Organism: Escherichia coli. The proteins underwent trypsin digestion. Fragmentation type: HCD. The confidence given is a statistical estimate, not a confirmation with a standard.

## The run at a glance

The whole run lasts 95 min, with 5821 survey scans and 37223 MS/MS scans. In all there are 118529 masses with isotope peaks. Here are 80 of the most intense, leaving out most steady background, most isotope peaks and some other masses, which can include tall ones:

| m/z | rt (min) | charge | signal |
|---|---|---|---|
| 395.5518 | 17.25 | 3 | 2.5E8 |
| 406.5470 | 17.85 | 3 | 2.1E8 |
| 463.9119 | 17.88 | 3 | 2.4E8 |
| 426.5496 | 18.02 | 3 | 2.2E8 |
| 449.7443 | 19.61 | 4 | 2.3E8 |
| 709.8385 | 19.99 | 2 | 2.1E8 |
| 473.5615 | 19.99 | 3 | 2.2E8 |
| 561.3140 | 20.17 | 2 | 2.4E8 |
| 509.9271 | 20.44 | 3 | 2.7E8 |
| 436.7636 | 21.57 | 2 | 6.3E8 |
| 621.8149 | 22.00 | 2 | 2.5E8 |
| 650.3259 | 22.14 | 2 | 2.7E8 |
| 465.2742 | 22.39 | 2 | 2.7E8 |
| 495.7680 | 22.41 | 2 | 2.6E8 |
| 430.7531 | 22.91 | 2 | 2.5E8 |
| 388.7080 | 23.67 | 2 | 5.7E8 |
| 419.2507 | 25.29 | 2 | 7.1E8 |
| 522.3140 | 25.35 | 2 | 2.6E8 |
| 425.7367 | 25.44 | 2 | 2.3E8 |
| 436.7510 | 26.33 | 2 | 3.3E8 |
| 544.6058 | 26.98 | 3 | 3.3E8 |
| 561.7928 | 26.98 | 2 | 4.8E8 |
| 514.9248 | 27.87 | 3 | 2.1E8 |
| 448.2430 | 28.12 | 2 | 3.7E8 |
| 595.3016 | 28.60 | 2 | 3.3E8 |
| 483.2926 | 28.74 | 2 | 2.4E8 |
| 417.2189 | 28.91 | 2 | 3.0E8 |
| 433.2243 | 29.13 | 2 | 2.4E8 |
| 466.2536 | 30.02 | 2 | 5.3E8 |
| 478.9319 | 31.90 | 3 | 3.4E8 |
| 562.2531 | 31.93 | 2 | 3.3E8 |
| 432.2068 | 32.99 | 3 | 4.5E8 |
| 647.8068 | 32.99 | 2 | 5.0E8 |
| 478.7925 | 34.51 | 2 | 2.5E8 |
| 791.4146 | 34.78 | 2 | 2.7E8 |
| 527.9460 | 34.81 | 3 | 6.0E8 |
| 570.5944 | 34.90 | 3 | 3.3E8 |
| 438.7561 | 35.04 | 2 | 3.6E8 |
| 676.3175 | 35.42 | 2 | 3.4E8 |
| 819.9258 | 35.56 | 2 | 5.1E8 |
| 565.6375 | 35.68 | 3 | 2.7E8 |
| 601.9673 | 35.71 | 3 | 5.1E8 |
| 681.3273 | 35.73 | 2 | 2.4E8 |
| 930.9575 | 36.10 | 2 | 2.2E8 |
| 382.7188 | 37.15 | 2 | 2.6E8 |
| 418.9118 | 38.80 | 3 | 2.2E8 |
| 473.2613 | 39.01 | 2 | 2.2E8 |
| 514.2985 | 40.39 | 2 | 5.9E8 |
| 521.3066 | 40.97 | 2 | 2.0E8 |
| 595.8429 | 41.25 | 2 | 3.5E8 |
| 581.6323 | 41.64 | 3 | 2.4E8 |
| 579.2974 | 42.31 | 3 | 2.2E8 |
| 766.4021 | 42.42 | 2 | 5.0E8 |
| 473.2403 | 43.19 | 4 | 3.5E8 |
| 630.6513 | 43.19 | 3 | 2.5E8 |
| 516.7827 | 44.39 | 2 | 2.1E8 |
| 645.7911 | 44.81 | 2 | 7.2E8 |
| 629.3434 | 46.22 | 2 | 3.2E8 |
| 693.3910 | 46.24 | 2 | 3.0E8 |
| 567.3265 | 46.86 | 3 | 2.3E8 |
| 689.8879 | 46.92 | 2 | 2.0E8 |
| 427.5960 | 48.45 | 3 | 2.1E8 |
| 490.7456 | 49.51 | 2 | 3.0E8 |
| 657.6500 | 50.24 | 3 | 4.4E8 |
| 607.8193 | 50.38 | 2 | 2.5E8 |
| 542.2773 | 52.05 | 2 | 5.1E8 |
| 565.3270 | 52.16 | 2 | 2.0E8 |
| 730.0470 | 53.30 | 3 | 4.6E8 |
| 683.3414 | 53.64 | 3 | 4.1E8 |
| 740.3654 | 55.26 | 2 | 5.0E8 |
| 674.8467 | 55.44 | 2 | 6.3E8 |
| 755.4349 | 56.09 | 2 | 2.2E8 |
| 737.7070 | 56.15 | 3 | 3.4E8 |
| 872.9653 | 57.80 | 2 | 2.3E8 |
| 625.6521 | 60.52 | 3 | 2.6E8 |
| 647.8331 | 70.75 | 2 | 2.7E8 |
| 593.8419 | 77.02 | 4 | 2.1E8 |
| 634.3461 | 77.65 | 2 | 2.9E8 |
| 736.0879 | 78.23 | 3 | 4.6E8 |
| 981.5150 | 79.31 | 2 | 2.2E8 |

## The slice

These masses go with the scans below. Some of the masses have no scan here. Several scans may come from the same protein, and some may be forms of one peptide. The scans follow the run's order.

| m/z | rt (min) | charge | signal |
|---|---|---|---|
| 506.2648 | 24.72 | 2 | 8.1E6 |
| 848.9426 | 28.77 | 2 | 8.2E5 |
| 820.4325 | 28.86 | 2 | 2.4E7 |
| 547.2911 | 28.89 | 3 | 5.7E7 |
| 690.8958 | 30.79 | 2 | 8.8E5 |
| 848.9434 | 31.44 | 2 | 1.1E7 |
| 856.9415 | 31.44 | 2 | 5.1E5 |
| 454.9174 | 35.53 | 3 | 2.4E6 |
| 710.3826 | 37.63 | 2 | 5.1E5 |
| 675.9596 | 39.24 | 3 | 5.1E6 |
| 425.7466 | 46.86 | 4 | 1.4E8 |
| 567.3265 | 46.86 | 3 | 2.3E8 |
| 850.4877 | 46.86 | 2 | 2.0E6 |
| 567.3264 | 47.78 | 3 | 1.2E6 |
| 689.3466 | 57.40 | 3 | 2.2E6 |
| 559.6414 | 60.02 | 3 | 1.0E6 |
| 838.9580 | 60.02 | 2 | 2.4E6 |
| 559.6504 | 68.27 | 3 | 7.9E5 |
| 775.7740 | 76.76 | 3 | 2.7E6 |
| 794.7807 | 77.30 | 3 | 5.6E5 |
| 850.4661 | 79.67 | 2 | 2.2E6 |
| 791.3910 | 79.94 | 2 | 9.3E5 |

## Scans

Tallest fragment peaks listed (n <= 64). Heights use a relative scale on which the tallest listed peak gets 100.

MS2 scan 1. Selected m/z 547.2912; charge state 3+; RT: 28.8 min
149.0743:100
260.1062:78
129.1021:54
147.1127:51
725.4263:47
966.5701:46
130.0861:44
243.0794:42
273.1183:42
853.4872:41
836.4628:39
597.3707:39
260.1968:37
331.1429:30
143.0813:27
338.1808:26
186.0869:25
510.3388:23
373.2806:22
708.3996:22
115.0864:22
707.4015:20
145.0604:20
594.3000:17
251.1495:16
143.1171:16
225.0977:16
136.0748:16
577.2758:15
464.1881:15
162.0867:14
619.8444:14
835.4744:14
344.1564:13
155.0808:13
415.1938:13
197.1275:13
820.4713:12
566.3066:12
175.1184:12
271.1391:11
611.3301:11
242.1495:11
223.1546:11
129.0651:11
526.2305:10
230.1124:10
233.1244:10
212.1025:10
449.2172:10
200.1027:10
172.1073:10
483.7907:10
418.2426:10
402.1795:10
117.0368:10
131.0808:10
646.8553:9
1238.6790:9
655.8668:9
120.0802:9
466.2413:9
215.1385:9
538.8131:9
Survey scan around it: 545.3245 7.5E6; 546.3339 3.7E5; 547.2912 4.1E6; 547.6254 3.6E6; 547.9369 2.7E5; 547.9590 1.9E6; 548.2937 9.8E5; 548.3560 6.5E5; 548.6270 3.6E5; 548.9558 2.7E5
Match: MQAASGQLQQSHLLK
Certainty: near certain, 99%
Other possibilities: n/a
From: Large ribosomal subunit protein uL29 (rpmC, P0A7M8)
Peak assignments: int AA-CO at 115.0864, y1-H2O at 129.1021, y1-NH3 at 130.0861, int AA at 143.0813, int SG at 145.0604, y1 at 147.1127, int QA-CO at 172.1073, int GQ at 186.0869, int QA at 200.1027, int AAS-H2O at 212.1025, int HL-CO at 223.1546, int SH at 225.0977, int AAS at 230.1124, int QL at 242.1495, b2-NH3 at 243.0794, int HL at 251.1495, b2 at 260.1062, y2 at 260.1968, int QAA at 271.1391, int SGQ at 273.1183, b3 at 331.1429, int SHL at 338.1808, int QQS at 344.1564, y3 at 373.2806, b4 at 402.1795, y7-H2O²⁺ at 418.2426, int QSHL at 466.2413, y8²⁺ at 483.7907, y4 at 510.3388, y9-H2O²⁺ at 538.8131, y5 at 597.3707, y11-NH3²⁺ at 611.3301, y11²⁺ at 619.8444, y12-NH3²⁺ at 646.8553, y6-NH3 at 708.3996, y6 at 725.4263, y7-H2O at 835.4744, y7-NH3 at 836.4628, y7 at 853.4872, y8 at 966.5701, y11 at 1238.6790

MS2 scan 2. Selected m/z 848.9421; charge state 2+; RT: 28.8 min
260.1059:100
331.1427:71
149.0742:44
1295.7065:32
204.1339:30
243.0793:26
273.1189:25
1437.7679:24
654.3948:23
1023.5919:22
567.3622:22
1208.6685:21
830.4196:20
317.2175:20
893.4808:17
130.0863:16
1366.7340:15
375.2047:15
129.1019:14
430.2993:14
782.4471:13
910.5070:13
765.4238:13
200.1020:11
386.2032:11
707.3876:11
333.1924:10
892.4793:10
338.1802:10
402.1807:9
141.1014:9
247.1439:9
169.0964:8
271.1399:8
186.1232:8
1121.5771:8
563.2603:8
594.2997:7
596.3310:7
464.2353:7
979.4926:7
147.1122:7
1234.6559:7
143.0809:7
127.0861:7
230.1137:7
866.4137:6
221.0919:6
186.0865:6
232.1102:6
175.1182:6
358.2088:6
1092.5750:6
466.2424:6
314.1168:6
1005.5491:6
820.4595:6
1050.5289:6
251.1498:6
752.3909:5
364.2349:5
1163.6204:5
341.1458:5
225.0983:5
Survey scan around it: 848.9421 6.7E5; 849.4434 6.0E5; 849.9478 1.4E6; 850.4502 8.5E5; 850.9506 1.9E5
Match: no peptide assigned

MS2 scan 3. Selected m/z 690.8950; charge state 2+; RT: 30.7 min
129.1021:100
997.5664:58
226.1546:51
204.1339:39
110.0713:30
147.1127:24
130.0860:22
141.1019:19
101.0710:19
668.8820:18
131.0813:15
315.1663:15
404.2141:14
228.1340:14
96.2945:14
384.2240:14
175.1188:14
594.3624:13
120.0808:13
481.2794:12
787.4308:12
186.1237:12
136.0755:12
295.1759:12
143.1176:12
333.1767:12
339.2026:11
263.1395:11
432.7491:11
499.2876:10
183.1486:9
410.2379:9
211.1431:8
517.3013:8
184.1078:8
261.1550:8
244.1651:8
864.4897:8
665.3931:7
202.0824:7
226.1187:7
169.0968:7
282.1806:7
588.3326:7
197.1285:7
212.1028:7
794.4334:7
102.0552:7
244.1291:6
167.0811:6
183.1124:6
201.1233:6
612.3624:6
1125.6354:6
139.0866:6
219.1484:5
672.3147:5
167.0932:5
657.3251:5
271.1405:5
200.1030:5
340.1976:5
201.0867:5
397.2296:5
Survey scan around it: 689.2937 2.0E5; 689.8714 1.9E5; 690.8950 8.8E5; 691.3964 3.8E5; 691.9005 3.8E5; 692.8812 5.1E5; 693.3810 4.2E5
Match: (cam)-TPKPIAQALAEGK
Certainty: likely, 70%
Other possibilities: n/a
From: DNA-binding protein StpA (stpA, P0ACG2), if the peptide is right
Peak assignments: Q immonium at 101.0710, E immonium at 102.0552, y1-H2O at 129.1021, y1-NH3 at 130.0860, a1 at 131.0813, y1 at 147.1127, y2-H2O at 186.1237, y2 at 204.1339, a2 at 228.1340, int AQA at 271.1405, int PIA at 282.1806, y3-H2O at 315.1663, y3 at 333.1767, b3 at 384.2240, b7²⁺ at 397.2296, y4 at 404.2141, int PIAQ at 410.2379, b8²⁺ at 432.7491, b4 at 481.2794, y10²⁺ at 499.2876, y5 at 517.3013, y6 at 588.3326, b5 at 594.3624, b6 at 665.3931, y8 at 787.4308, b8 at 864.4897, y10 at 997.5664

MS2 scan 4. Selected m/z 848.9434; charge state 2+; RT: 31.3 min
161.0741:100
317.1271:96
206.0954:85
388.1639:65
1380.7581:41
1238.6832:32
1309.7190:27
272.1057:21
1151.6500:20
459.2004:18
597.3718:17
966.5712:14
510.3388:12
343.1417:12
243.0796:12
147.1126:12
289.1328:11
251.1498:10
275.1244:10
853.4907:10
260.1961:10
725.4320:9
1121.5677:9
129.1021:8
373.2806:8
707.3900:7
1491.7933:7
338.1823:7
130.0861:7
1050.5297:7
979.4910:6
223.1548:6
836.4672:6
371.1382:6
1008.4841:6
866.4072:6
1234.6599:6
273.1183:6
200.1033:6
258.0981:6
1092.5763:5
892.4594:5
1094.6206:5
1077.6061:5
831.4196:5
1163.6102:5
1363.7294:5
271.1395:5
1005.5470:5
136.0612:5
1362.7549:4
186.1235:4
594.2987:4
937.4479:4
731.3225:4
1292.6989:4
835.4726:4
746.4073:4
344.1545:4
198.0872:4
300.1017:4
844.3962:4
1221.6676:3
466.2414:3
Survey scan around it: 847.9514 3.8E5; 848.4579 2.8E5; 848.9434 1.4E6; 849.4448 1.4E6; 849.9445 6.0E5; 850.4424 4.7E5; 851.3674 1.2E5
Against scan 1, the neutral mass is about 57.02 Da heavier. Recurring here: scan 1's y2, y3, y4, y5, y6, y7, y8 and y11. Moved by the same mass: that scan's b2 to 317.1271, b3 to 388.1639, b4 to 459.2004.
Match: (cam)-MQAASGQLQQSHLLK
Certainty: likely, 70%
Other possibilities: n/a
From: Large ribosomal subunit protein uL29 (rpmC, P0A7M8), if the peptide is right
Peak assignments: y1-H2O at 129.1021, y1-NH3 at 130.0861, y1 at 147.1126, a1 at 161.0741, int QA at 200.1033, int HL-CO at 223.1548, int HL at 251.1498, y2 at 260.1961, int QAA at 271.1395, int SGQ at 273.1183, a2 at 289.1328, b2-NH3 at 300.1017, b2 at 317.1271, int SHL at 338.1823, int QQS at 344.1545, b3-NH3 at 371.1382, y3 at 373.2806, b3 at 388.1639, b4 at 459.2004, int QSHL at 466.2414, y4 at 510.3388, y5 at 597.3718, y6 at 725.4320, y7-H2O at 835.4726, y7-NH3 at 836.4672, b8 at 844.3962, y7 at 853.4907, y8 at 966.5712, y9-NH3 at 1077.6061, y9 at 1094.6206, y10 at 1151.6500, y11 at 1238.6832, y12-NH3 at 1292.6989, y12 at 1309.7190, y13-H2O at 1362.7549, y13-NH3 at 1363.7294, y13 at 1380.7581, y14-NH3 at 1491.7933

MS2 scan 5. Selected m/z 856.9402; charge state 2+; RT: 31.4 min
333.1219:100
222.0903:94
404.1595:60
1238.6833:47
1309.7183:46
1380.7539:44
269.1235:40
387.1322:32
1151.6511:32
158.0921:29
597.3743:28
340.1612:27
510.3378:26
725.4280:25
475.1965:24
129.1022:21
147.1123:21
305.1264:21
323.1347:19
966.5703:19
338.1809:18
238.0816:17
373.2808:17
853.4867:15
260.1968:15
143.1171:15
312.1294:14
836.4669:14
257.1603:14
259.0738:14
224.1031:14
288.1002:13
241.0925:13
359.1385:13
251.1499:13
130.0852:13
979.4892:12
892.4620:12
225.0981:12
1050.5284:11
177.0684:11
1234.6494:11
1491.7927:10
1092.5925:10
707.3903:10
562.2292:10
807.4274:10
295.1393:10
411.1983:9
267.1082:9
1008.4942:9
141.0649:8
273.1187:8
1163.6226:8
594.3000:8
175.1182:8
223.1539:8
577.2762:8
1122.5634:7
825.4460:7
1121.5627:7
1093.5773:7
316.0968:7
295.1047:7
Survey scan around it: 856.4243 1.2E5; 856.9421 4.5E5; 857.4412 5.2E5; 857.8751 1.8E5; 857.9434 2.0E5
Compared with scan 1, this peptide measures about 73.01 Da heavier. Recurring here: that scan's y2, y3, y4, y5, y6, y7, y8 and y11. Shifted by that mass: that scan's b2 to 333.1219, b3 to 404.1595, b4 to 475.1965.
Match: (cam)-M(ox)QAASGQLQQSHLLK
Certainty: likely, 75%
Other possibilities: n/a
From: Large ribosomal subunit protein uL29 (rpmC, P0A7M8), if the peptide is right
Peak assignments: y1-H2O at 129.1022, y1-NH3 at 130.0852, y1 at 147.1123, a1 at 177.0684, int HL-CO at 223.1539, int SH at 225.0981, int HL at 251.1499, y2 at 260.1968, b2-CH4SO at 269.1235, int SGQ at 273.1187, a2 at 305.1264, b2-NH3 at 316.0968, b2 at 333.1219, int SHL at 338.1809, b3-CH4SO at 340.1612, y3 at 373.2808, b3-NH3 at 387.1322, b3 at 404.1595, b4-CH4SO at 411.1983, b4 at 475.1965, y4 at 510.3378, b5 at 562.2292, y5 at 597.3743, y6 at 725.4280, y7-NH3 at 836.4669, y7 at 853.4867, y8 at 966.5703, y10 at 1151.6511, y11 at 1238.6833, y12 at 1309.7183, y13 at 1380.7539, y14-NH3 at 1491.7927

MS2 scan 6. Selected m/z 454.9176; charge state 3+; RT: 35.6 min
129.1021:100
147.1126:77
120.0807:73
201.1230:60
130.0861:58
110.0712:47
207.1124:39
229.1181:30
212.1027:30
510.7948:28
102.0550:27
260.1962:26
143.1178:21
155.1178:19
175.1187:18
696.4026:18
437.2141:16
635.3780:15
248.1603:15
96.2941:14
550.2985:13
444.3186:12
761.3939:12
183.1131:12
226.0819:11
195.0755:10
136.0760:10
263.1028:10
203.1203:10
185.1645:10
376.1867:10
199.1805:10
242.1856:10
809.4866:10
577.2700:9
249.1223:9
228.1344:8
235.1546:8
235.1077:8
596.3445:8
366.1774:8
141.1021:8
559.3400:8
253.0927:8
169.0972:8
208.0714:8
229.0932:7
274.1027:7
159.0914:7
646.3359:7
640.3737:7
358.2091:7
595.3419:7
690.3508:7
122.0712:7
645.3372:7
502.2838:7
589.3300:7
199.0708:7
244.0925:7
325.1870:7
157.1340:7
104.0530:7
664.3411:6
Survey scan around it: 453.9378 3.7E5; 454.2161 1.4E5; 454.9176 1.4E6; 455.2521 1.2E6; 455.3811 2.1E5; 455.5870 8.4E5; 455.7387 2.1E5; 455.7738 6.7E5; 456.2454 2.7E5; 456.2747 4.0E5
Match: VENPNLHDLAIK
Certainty: near certain, 99%
Other possibilities: n/a
From: Putative transport protein YidE (yidE, P60873)
Peak assignments: E immonium at 102.0550, H immonium at 110.0712, y1-H2O at 129.1021, y1-NH3 at 130.0861, y1 at 147.1126, a2 at 201.1230, b2 at 229.1181, y2-H2O at 242.1856, y2 at 260.1962, int PNL at 325.1870, int LHD at 366.1774, int HDLA at 437.2141, y4 at 444.3186, y9-NH3²⁺ at 502.2838, y9²⁺ at 510.7948, y5 at 559.3400, int PNLHD at 577.2700, int PNLHDL at 690.3508, y6 at 696.4026, y7 at 809.4866

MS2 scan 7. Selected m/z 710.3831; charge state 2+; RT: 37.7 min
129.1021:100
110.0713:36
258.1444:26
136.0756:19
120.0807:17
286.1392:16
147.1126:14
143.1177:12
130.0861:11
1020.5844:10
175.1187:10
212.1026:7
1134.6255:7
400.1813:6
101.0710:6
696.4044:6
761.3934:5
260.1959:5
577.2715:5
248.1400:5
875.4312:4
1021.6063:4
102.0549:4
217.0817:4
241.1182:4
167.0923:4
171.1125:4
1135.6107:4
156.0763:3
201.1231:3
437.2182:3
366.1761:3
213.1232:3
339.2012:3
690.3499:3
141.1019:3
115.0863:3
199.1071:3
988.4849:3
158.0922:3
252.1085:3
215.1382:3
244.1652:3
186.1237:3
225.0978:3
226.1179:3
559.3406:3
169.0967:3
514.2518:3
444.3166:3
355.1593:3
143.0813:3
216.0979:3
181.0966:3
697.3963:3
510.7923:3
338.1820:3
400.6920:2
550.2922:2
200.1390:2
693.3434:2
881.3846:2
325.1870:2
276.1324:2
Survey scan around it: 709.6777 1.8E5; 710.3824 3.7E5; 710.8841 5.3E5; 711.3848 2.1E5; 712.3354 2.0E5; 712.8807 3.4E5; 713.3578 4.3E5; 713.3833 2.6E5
Relative to scan 6, the neutral mass is about 57.02 Da heavier. Recurring here: scan 6's y1, y2, y4, y5, y6 and y9²⁺. Shifted by that mass: scan 6's b2 to 286.1392.
Match: (cam)-VENPNLHDLAIK
Certainty: likely, 75%
Other possibilities: n/a
From: Putative transport protein YidE (yidE, P60873), if the peptide is right
Peak assignments: E immonium at 102.0549, H immonium at 110.0713, a1 at 129.1021, y1-NH3 at 130.0861, y1 at 147.1126, int NP at 212.1026, a2 at 258.1444, y2 at 260.1959, b2 at 286.1392, int PNL at 325.1870, int LHD at 366.1761, b3 at 400.1813, y4 at 444.3166, y9²⁺ at 510.7923, y5 at 559.3406, int PNLHD at 577.2715, y6 at 696.4044, y9 at 1020.5844, y10 at 1134.6255

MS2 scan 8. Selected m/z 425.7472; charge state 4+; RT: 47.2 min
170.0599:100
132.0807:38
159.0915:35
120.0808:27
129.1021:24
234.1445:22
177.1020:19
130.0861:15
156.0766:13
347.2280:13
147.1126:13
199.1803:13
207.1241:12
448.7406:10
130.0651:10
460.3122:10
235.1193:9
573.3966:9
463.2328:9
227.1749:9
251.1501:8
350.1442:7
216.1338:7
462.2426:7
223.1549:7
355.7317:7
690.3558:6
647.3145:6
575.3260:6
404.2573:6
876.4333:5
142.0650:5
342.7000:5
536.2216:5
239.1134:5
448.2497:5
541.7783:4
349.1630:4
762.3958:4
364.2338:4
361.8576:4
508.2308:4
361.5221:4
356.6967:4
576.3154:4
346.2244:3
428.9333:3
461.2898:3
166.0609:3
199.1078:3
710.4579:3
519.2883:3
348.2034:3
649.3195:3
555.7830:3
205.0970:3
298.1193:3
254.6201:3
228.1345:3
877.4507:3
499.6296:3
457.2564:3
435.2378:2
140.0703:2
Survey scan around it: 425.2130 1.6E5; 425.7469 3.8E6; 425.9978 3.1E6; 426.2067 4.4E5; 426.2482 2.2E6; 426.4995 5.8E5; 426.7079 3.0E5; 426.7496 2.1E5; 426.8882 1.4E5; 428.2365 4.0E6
Match: WQTHLINPHIILSK
Certainty: near certain, 99%
Other possibilities: n/a
From: Ribosome-associated factor Y (yfiA, P0AD51)
Peak assignments: y1-H2O at 129.1021, y1-NH3 at 130.0861, y1 at 147.1126, W immonium at 159.0915, y2-H2O at 216.1338, y2 at 234.1445, b2-NH3 at 298.1193, y3 at 347.2280, int PHI at 348.2034, int NPH at 349.1630, y6²⁺ at 355.7317, int HLI at 364.2338, y7²⁺ at 404.2573, y11³⁺ at 428.9333, y4 at 460.3122, int PHII at 461.2898, int INPH at 462.2426, b4-NH3 at 536.2216, y5 at 573.3966, y6 at 710.4579, b6-NH3 at 762.3958, b7-NH3 at 876.4333

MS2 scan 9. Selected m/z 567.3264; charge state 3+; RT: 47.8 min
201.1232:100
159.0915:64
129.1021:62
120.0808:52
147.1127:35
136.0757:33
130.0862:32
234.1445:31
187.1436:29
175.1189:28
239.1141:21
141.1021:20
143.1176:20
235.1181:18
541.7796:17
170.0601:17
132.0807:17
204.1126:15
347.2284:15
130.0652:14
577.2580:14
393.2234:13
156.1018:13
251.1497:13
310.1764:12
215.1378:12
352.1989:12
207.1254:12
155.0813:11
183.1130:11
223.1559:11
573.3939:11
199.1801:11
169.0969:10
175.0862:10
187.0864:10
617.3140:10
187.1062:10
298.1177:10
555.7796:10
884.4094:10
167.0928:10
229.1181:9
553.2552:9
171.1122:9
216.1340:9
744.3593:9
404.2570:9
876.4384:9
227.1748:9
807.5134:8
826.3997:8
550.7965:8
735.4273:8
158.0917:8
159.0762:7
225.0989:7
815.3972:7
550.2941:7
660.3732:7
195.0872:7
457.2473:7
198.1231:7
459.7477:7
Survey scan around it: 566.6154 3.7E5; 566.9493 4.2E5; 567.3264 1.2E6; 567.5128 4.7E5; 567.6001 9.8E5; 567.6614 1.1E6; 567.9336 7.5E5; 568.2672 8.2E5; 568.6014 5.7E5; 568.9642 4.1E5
Same neutral mass as scan 8, in a different charge state. Recurring here: scan 8's y1, y2, y3, y5 and y7²⁺.
Match: WQTHLINPHIILSK
Certainty: very likely, 90%
Other possibilities: n/a
From: Ribosome-associated factor Y (yfiA, P0AD51)
Peak assignments: y1-H2O at 129.1021, y1-NH3 at 130.0862, y1 at 147.1127, W immonium at 159.0915, y2-H2O at 216.1340, y2 at 234.1445, b2-NH3 at 298.1177, y3 at 347.2284, int THL at 352.1989, y7²⁺ at 404.2570, b4 at 553.2552, b9-NH3²⁺ at 555.7796, y5 at 573.3939, y7 at 807.5134, b7-NH3 at 876.4384

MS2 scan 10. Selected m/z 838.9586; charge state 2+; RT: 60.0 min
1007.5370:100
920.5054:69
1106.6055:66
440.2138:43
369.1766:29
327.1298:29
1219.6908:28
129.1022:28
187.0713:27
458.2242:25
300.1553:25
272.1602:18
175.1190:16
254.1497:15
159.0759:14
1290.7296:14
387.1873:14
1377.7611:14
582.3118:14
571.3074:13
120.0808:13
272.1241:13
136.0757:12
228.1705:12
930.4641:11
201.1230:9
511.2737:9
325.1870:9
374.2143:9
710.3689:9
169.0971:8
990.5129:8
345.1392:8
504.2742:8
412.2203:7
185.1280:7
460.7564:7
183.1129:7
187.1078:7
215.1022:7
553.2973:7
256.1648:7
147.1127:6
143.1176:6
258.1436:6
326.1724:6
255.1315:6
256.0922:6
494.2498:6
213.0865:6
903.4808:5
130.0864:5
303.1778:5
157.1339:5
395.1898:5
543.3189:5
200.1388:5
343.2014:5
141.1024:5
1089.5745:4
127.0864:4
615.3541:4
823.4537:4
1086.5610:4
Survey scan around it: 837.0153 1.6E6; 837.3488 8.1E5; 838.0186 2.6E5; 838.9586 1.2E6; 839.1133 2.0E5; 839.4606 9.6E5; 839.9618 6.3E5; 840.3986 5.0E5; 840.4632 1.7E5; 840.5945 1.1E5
Match: DALSALVSPLQAHAQR
Certainty: near certain, 99%
Other possibilities: n/a
From: N-acetylmannosamine kinase (nanK, Q8X9H0)
Peak assignments: int AL-CO at 157.1339, a2 at 159.0759, int VS-H2O at 169.0971, y1 at 175.1190, int LS-H2O at 183.1129, int AL at 185.1280, b2 at 187.0713, int VS at 187.1078, int LS at 201.1230, a3 at 272.1602, b3 at 300.1553, y2 at 303.1778, b4-H2O at 369.1766, y3 at 374.2143, b4 at 387.1873, b5-H2O at 440.2138, b5 at 458.2242, y8²⁺ at 460.7564, y4-NH3 at 494.2498, y9²⁺ at 504.2742, y4 at 511.2737, b6-H2O at 553.2973, b6 at 571.3074, y5 at 582.3118, y6 at 710.3689, y7 at 823.4537, y8-NH3 at 903.4808, y8 at 920.5054, y9-NH3 at 990.5129, y9 at 1007.5370, y10-NH3 at 1089.5745, y10 at 1106.6055, y11 at 1219.6908, y12 at 1290.7296, y13 at 1377.7611

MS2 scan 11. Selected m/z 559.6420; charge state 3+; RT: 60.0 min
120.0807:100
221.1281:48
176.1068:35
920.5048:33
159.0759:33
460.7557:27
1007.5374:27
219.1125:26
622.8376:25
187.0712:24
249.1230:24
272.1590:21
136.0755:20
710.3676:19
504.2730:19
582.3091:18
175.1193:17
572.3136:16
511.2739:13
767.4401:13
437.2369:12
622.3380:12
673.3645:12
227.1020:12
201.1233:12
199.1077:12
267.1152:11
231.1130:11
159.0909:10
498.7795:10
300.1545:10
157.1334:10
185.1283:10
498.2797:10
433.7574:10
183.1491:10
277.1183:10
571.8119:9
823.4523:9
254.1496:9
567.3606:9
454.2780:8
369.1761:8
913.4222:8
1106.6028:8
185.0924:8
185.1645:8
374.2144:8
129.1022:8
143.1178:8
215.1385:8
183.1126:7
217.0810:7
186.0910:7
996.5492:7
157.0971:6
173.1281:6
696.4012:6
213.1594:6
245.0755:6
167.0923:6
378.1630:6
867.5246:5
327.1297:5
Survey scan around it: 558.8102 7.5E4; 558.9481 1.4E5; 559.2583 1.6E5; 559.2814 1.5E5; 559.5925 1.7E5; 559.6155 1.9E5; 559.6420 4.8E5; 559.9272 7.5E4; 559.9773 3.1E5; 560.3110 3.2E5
Same neutral mass as scan 10, at another charge and at about the same time. Recurring here: scan 10's y5, y6, y7, y8, y8²⁺, y9, y9²⁺ and y10.
Match: DALSALVSPLQAHAQR
Certainty: near certain, 99%
Other possibilities: n/a
From: N-acetylmannosamine kinase (nanK, Q8X9H0)
Peak assignments: a2 at 159.0759, y1 at 175.1193, b2 at 187.0712, a3 at 272.1590, b3 at 300.1545, b4-H2O at 369.1761, y3 at 374.2144, y8²⁺ at 460.7557, y9²⁺ at 504.2730, y4 at 511.2739, y5 at 582.3091, y6 at 710.3676, y7 at 823.4523, y8 at 920.5048, y9 at 1007.5374, y10 at 1106.6028

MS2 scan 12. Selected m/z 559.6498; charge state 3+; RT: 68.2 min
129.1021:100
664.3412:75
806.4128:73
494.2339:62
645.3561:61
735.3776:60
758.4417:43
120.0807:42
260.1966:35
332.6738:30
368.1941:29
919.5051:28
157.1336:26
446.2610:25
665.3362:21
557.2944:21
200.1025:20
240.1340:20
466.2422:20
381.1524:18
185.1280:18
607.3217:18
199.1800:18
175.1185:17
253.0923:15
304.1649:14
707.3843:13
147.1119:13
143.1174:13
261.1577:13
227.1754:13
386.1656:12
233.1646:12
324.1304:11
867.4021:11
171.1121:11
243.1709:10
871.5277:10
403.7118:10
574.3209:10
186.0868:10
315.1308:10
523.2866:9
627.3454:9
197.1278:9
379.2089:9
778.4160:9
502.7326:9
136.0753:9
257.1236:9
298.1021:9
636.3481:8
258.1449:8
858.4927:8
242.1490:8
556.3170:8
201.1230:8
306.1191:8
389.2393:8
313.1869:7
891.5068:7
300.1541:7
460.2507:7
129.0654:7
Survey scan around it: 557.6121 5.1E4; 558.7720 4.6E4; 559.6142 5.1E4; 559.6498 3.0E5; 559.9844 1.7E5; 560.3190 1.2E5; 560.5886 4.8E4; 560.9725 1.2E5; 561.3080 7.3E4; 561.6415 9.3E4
Match: HDAGLLGAALLAQGEKL
Certainty: near certain, 99%
Other possibilities: n/a
From: N-acetylmannosamine kinase (nanK, Q8X9H0)
Peak assignments: int AG at 129.0654, int GL-CO at 143.1174, int AL-CO at 157.1336, int GL at 171.1121, int AL at 185.1280, int QG at 186.0868, int LL-CO at 199.1800, int AQ at 200.1025, int LL at 227.1754, int EK-H2O at 240.1340, int AGL at 242.1490, y2-NH3 at 243.1709, b2 at 253.0923, int AQG at 257.1236, int EK at 258.1449, y2 at 260.1966, b6²⁺ at 304.1649, b3-H2O at 306.1191, int LAQ at 313.1869, int QGE at 315.1308, b3 at 324.1304, b7²⁺ at 332.6738, b8²⁺ at 368.1941, b4 at 381.1524, int AQGE at 386.1656, y3 at 389.2393, b9²⁺ at 403.7118, y4 at 446.2610, b10²⁺ at 460.2507, a5 at 466.2422, b5 at 494.2339, y5-NH3 at 557.2944, y5 at 574.3209, b6 at 607.3217, y6-H2O at 627.3454, b14-NH3²⁺ at 636.3481, y6 at 645.3561, b7 at 664.3412, a8 at 707.3843, b8 at 735.3776, y7 at 758.4417, a9 at 778.4160, b9 at 806.4128, y8 at 871.5277, a10 at 891.5068, b10 at 919.5051

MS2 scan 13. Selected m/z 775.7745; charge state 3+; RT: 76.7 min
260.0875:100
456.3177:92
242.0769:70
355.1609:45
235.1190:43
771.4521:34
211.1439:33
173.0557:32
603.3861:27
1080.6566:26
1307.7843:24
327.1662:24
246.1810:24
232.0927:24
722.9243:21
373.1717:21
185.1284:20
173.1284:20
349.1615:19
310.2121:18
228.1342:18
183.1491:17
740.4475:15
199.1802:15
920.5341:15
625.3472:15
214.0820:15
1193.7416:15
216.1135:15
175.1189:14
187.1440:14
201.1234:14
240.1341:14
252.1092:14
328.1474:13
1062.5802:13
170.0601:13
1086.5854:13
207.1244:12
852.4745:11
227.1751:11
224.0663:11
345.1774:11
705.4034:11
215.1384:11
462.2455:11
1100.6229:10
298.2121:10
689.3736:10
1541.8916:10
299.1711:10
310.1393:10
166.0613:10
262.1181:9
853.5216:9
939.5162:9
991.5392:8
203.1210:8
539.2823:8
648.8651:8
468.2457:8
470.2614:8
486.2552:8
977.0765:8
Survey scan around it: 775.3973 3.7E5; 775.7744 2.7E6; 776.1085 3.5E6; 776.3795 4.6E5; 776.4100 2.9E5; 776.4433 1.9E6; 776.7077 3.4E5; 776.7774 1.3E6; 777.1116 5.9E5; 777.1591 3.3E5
Match: DGSLLALNPHNLGGLLHFPLVK
Certainty: near certain, 99%
Other possibilities: n/a
From: N-acetylmannosamine kinase (nanK, Q8X9H0)
Peak assignments: b2 at 173.0557, int SL-CO at 173.1284, int PL-CO at 183.1491, int LA at 185.1284, int LL-CO at 199.1802, int SL at 201.1234, int PH-CO at 207.1244, int PL at 211.1439, int LL at 227.1751, int LN at 228.1342, a3 at 232.0927, int PH at 235.1190, b3-H2O at 242.0769, y2 at 246.1810, int HN at 252.1092, b3 at 260.0875, int LLA at 298.2121, int ALN at 299.1711, int PLV at 310.2121, a4 at 345.1774, int NPH at 349.1615, b4-H2O at 355.1609, b4 at 373.1717, y4 at 456.3177, int LNPH at 462.2455, b5-H2O at 468.2457, b5 at 486.2552, b6-H2O at 539.2823, y5 at 603.3861, y13²⁺ at 722.9243, y6 at 740.4475, y14²⁺ at 771.4521, y7 at 853.5216, y17²⁺ at 920.5341, y18²⁺ at 977.0765, y10 at 1080.6566, y11 at 1193.7416, y12 at 1307.7843, y14 at 1541.8916

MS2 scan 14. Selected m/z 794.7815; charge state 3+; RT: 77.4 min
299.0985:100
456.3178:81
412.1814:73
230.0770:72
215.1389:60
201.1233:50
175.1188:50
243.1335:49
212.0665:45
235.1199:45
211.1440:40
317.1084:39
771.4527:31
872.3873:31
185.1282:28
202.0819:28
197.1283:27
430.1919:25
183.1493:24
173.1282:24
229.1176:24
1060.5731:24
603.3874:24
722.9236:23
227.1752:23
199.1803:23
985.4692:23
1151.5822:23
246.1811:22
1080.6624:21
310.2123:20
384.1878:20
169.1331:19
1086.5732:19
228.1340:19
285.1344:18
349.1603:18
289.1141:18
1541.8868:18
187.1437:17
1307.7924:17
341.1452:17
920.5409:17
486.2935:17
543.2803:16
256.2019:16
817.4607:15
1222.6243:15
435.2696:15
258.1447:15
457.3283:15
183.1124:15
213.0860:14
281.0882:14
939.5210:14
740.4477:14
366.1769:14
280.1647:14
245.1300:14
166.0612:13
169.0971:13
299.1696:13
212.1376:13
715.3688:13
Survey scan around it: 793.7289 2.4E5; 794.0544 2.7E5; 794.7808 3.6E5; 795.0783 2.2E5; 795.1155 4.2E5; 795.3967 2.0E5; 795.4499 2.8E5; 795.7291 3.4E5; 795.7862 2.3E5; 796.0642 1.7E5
Compared with scan 13, the neutral mass is about 57.02 Da heavier. Shared peaks include that scan's y5, y6, y10, y12, y13²⁺, y14, y14²⁺ and y17²⁺. Shifted by that mass: that scan's b2 to 230.0770, b3 to 317.1084, b4 to 430.1919, b5 to 543.2803.
Match: (cam)-DGSLLALNPHNLGGLLHFPLVK
Certainty: likely, 70%
Other possibilities: n/a
From: N-acetylmannosamine kinase (nanK, Q8X9H0), if the peptide is right
Peak assignments: int SL-CO at 173.1282, int SL-H2O at 183.1124, int PL-CO at 183.1493, int LA at 185.1282, int LL-CO at 199.1803, int SL at 201.1233, a2 at 202.0819, int PL at 211.1440, b2-H2O at 212.0665, int LL at 227.1752, int LN at 228.1340, b2 at 230.0770, int PH at 235.1199, int FP at 245.1300, y2 at 246.1811, int GSL at 258.1447, int HF at 285.1344, a3 at 289.1141, b3-H2O at 299.0985, int ALN at 299.1696, int PLV at 310.2123, b3 at 317.1084, int NPH at 349.1603, b4-H2O at 412.1814, b4 at 430.1919, y4 at 456.3178, b5 at 543.2803, y5 at 603.3874, y13²⁺ at 722.9236, y6 at 740.4477, y14²⁺ at 771.4527, y17²⁺ at 920.5409, b20-NH3²⁺ at 1060.5731, y10 at 1080.6624, y12 at 1307.7924, y14 at 1541.8868

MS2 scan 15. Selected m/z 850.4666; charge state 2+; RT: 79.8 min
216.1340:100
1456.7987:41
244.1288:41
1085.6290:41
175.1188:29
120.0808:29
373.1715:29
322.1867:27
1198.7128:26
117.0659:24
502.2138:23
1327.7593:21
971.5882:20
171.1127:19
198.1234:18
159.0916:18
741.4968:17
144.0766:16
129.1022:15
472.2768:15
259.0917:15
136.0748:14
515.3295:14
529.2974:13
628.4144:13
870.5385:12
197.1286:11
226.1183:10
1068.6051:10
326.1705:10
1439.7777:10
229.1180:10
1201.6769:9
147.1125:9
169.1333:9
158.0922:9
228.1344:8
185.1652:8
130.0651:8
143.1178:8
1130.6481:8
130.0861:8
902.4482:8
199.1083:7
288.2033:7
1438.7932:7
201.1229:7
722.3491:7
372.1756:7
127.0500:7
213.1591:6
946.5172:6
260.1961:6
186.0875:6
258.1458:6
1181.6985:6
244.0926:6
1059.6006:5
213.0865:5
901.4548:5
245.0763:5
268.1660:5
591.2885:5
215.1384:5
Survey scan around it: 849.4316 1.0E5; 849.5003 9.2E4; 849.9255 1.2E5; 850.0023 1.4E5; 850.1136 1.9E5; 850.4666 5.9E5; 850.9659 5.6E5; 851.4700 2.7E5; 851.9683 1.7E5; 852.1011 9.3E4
Match: (cam)-SVEELNTELLNLLR
Certainty: toss-up, 60%
Other possibilities: n/a
From: Large ribosomal subunit protein uL29 (rpmC, P0A7M8), if the peptide is right
Peak assignments: a1 at 117.0659, y1-NH3 at 158.0922, y1 at 175.1188, int VE-CO at 201.1229, a2 at 216.1340, b2-H2O at 226.1183, int LN at 228.1344, int VE at 229.1180, b2 at 244.1288, int EE at 259.0917, y2 at 288.2033, int EEL at 372.1756, b3 at 373.1715, b4 at 502.2138, y4 at 515.3295, y5 at 628.4144, y6 at 741.4968, y7 at 870.5385, y8 at 971.5882, y9-NH3 at 1068.6051, y9 at 1085.6290, y10-NH3 at 1181.6985, y10 at 1198.7128, y11 at 1327.7593, y12-H2O at 1438.7932, y12-NH3 at 1439.7777, y12 at 1456.7987

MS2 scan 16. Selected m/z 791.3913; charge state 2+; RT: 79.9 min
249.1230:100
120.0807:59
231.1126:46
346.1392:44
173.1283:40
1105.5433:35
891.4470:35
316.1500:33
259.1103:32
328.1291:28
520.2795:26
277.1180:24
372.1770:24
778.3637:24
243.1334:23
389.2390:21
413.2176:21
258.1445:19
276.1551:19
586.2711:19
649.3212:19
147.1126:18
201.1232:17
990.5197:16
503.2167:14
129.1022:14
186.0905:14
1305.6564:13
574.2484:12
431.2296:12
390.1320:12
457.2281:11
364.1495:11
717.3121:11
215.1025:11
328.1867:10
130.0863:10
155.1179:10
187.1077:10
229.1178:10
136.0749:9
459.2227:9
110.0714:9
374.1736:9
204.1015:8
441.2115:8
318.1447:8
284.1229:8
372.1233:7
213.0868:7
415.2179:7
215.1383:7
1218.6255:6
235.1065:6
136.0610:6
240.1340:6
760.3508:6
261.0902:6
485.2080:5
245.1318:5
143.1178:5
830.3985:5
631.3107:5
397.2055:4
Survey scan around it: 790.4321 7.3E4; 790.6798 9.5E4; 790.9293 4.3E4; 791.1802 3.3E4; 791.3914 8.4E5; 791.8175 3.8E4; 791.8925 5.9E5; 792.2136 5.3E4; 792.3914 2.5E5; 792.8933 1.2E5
Match: EFSIDVLEEMLEK
Certainty: near certain, 99%
Other possibilities: n/a
From: DNA-binding protein StpA (stpA, P0ACG2)
Peak assignments: F immonium at 120.0807, y1-H2O at 129.1022, y1-NH3 at 130.0863, y1 at 147.1126, int SI-CO at 173.1283, int DV-CO at 187.1077, int SI at 201.1232, int DV at 215.1025, int LE-CO at 215.1383, int ID at 229.1178, int FS at 235.1065, int LE at 243.1334, int ML at 245.1318, a2 at 249.1230, y2-H2O at 258.1445, b2-H2O at 259.1103, int EM at 261.0902, y2 at 276.1551, b2 at 277.1180, int SID at 316.1500, int IDV at 328.1867, b3-H2O at 346.1392, b3 at 364.1495, int EEM-H2O at 372.1233, int LEE at 372.1770, int EML at 374.1736, y3 at 389.2390, int EEM at 390.1320, int SIDV at 415.2179, int DVLE at 457.2281, b4-H2O at 459.2227, int LEEM at 503.2167, y4 at 520.2795, b5-H2O at 574.2484, y5-H2O at 631.3107, y5 at 649.3212, y6-H2O at 760.3508, y6 at 778.3637, y7 at 891.4470, y8 at 990.5197, y9 at 1105.5433, y10 at 1218.6255, y11 at 1305.6564

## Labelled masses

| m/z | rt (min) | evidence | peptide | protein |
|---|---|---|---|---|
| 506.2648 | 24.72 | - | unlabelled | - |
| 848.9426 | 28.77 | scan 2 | unlabelled | - |
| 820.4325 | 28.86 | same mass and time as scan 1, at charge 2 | MQAASGQLQQSHLLK | rpmC |
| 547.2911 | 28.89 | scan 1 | MQAASGQLQQSHLLK | rpmC |
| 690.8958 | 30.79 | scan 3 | (cam)-TPKPIAQALAEGK (uncertain) | stpA, if the peptide is right |
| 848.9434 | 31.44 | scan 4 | (cam)-MQAASGQLQQSHLLK (uncertain) | rpmC, if the peptide is right |
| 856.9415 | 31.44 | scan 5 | (cam)-M(ox)QAASGQLQQSHLLK (uncertain) | rpmC, if the peptide is right |
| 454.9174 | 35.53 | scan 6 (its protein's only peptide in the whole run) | VENPNLHDLAIK | yidE (rests on one peptide) |
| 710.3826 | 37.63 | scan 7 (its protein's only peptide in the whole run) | (cam)-VENPNLHDLAIK (uncertain) | yidE, if the peptide is right (rests on one peptide) |
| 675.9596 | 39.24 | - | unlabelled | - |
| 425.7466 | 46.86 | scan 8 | WQTHLINPHIILSK | yfiA |
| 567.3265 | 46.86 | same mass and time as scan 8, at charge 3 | WQTHLINPHIILSK | yfiA |
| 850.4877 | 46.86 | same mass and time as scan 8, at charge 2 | WQTHLINPHIILSK | yfiA |
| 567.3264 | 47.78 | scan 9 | WQTHLINPHIILSK | yfiA |
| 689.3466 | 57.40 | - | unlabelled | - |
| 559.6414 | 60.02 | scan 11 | DALSALVSPLQAHAQR | nanK |
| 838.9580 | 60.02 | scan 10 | DALSALVSPLQAHAQR | nanK |
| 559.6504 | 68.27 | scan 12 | HDAGLLGAALLAQGEKL | nanK |
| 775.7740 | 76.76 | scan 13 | DGSLLALNPHNLGGLLHFPLVK | nanK |
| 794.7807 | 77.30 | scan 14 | (cam)-DGSLLALNPHNLGGLLHFPLVK (uncertain) | nanK, if the peptide is right |
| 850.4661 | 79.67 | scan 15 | (cam)-SVEELNTELLNLLR (uncertain) | rpmC, if the peptide is right |
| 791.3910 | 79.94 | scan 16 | EFSIDVLEEMLEK | stpA |

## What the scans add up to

- Scans 10, 11, 12 and 13: 3 peptides of N-acetylmannosamine kinase (nanK, Q8X9H0). These scans cover residues 43-58, 69-90 and 275-291 of its 291 residues. Scan 14 may belong here too.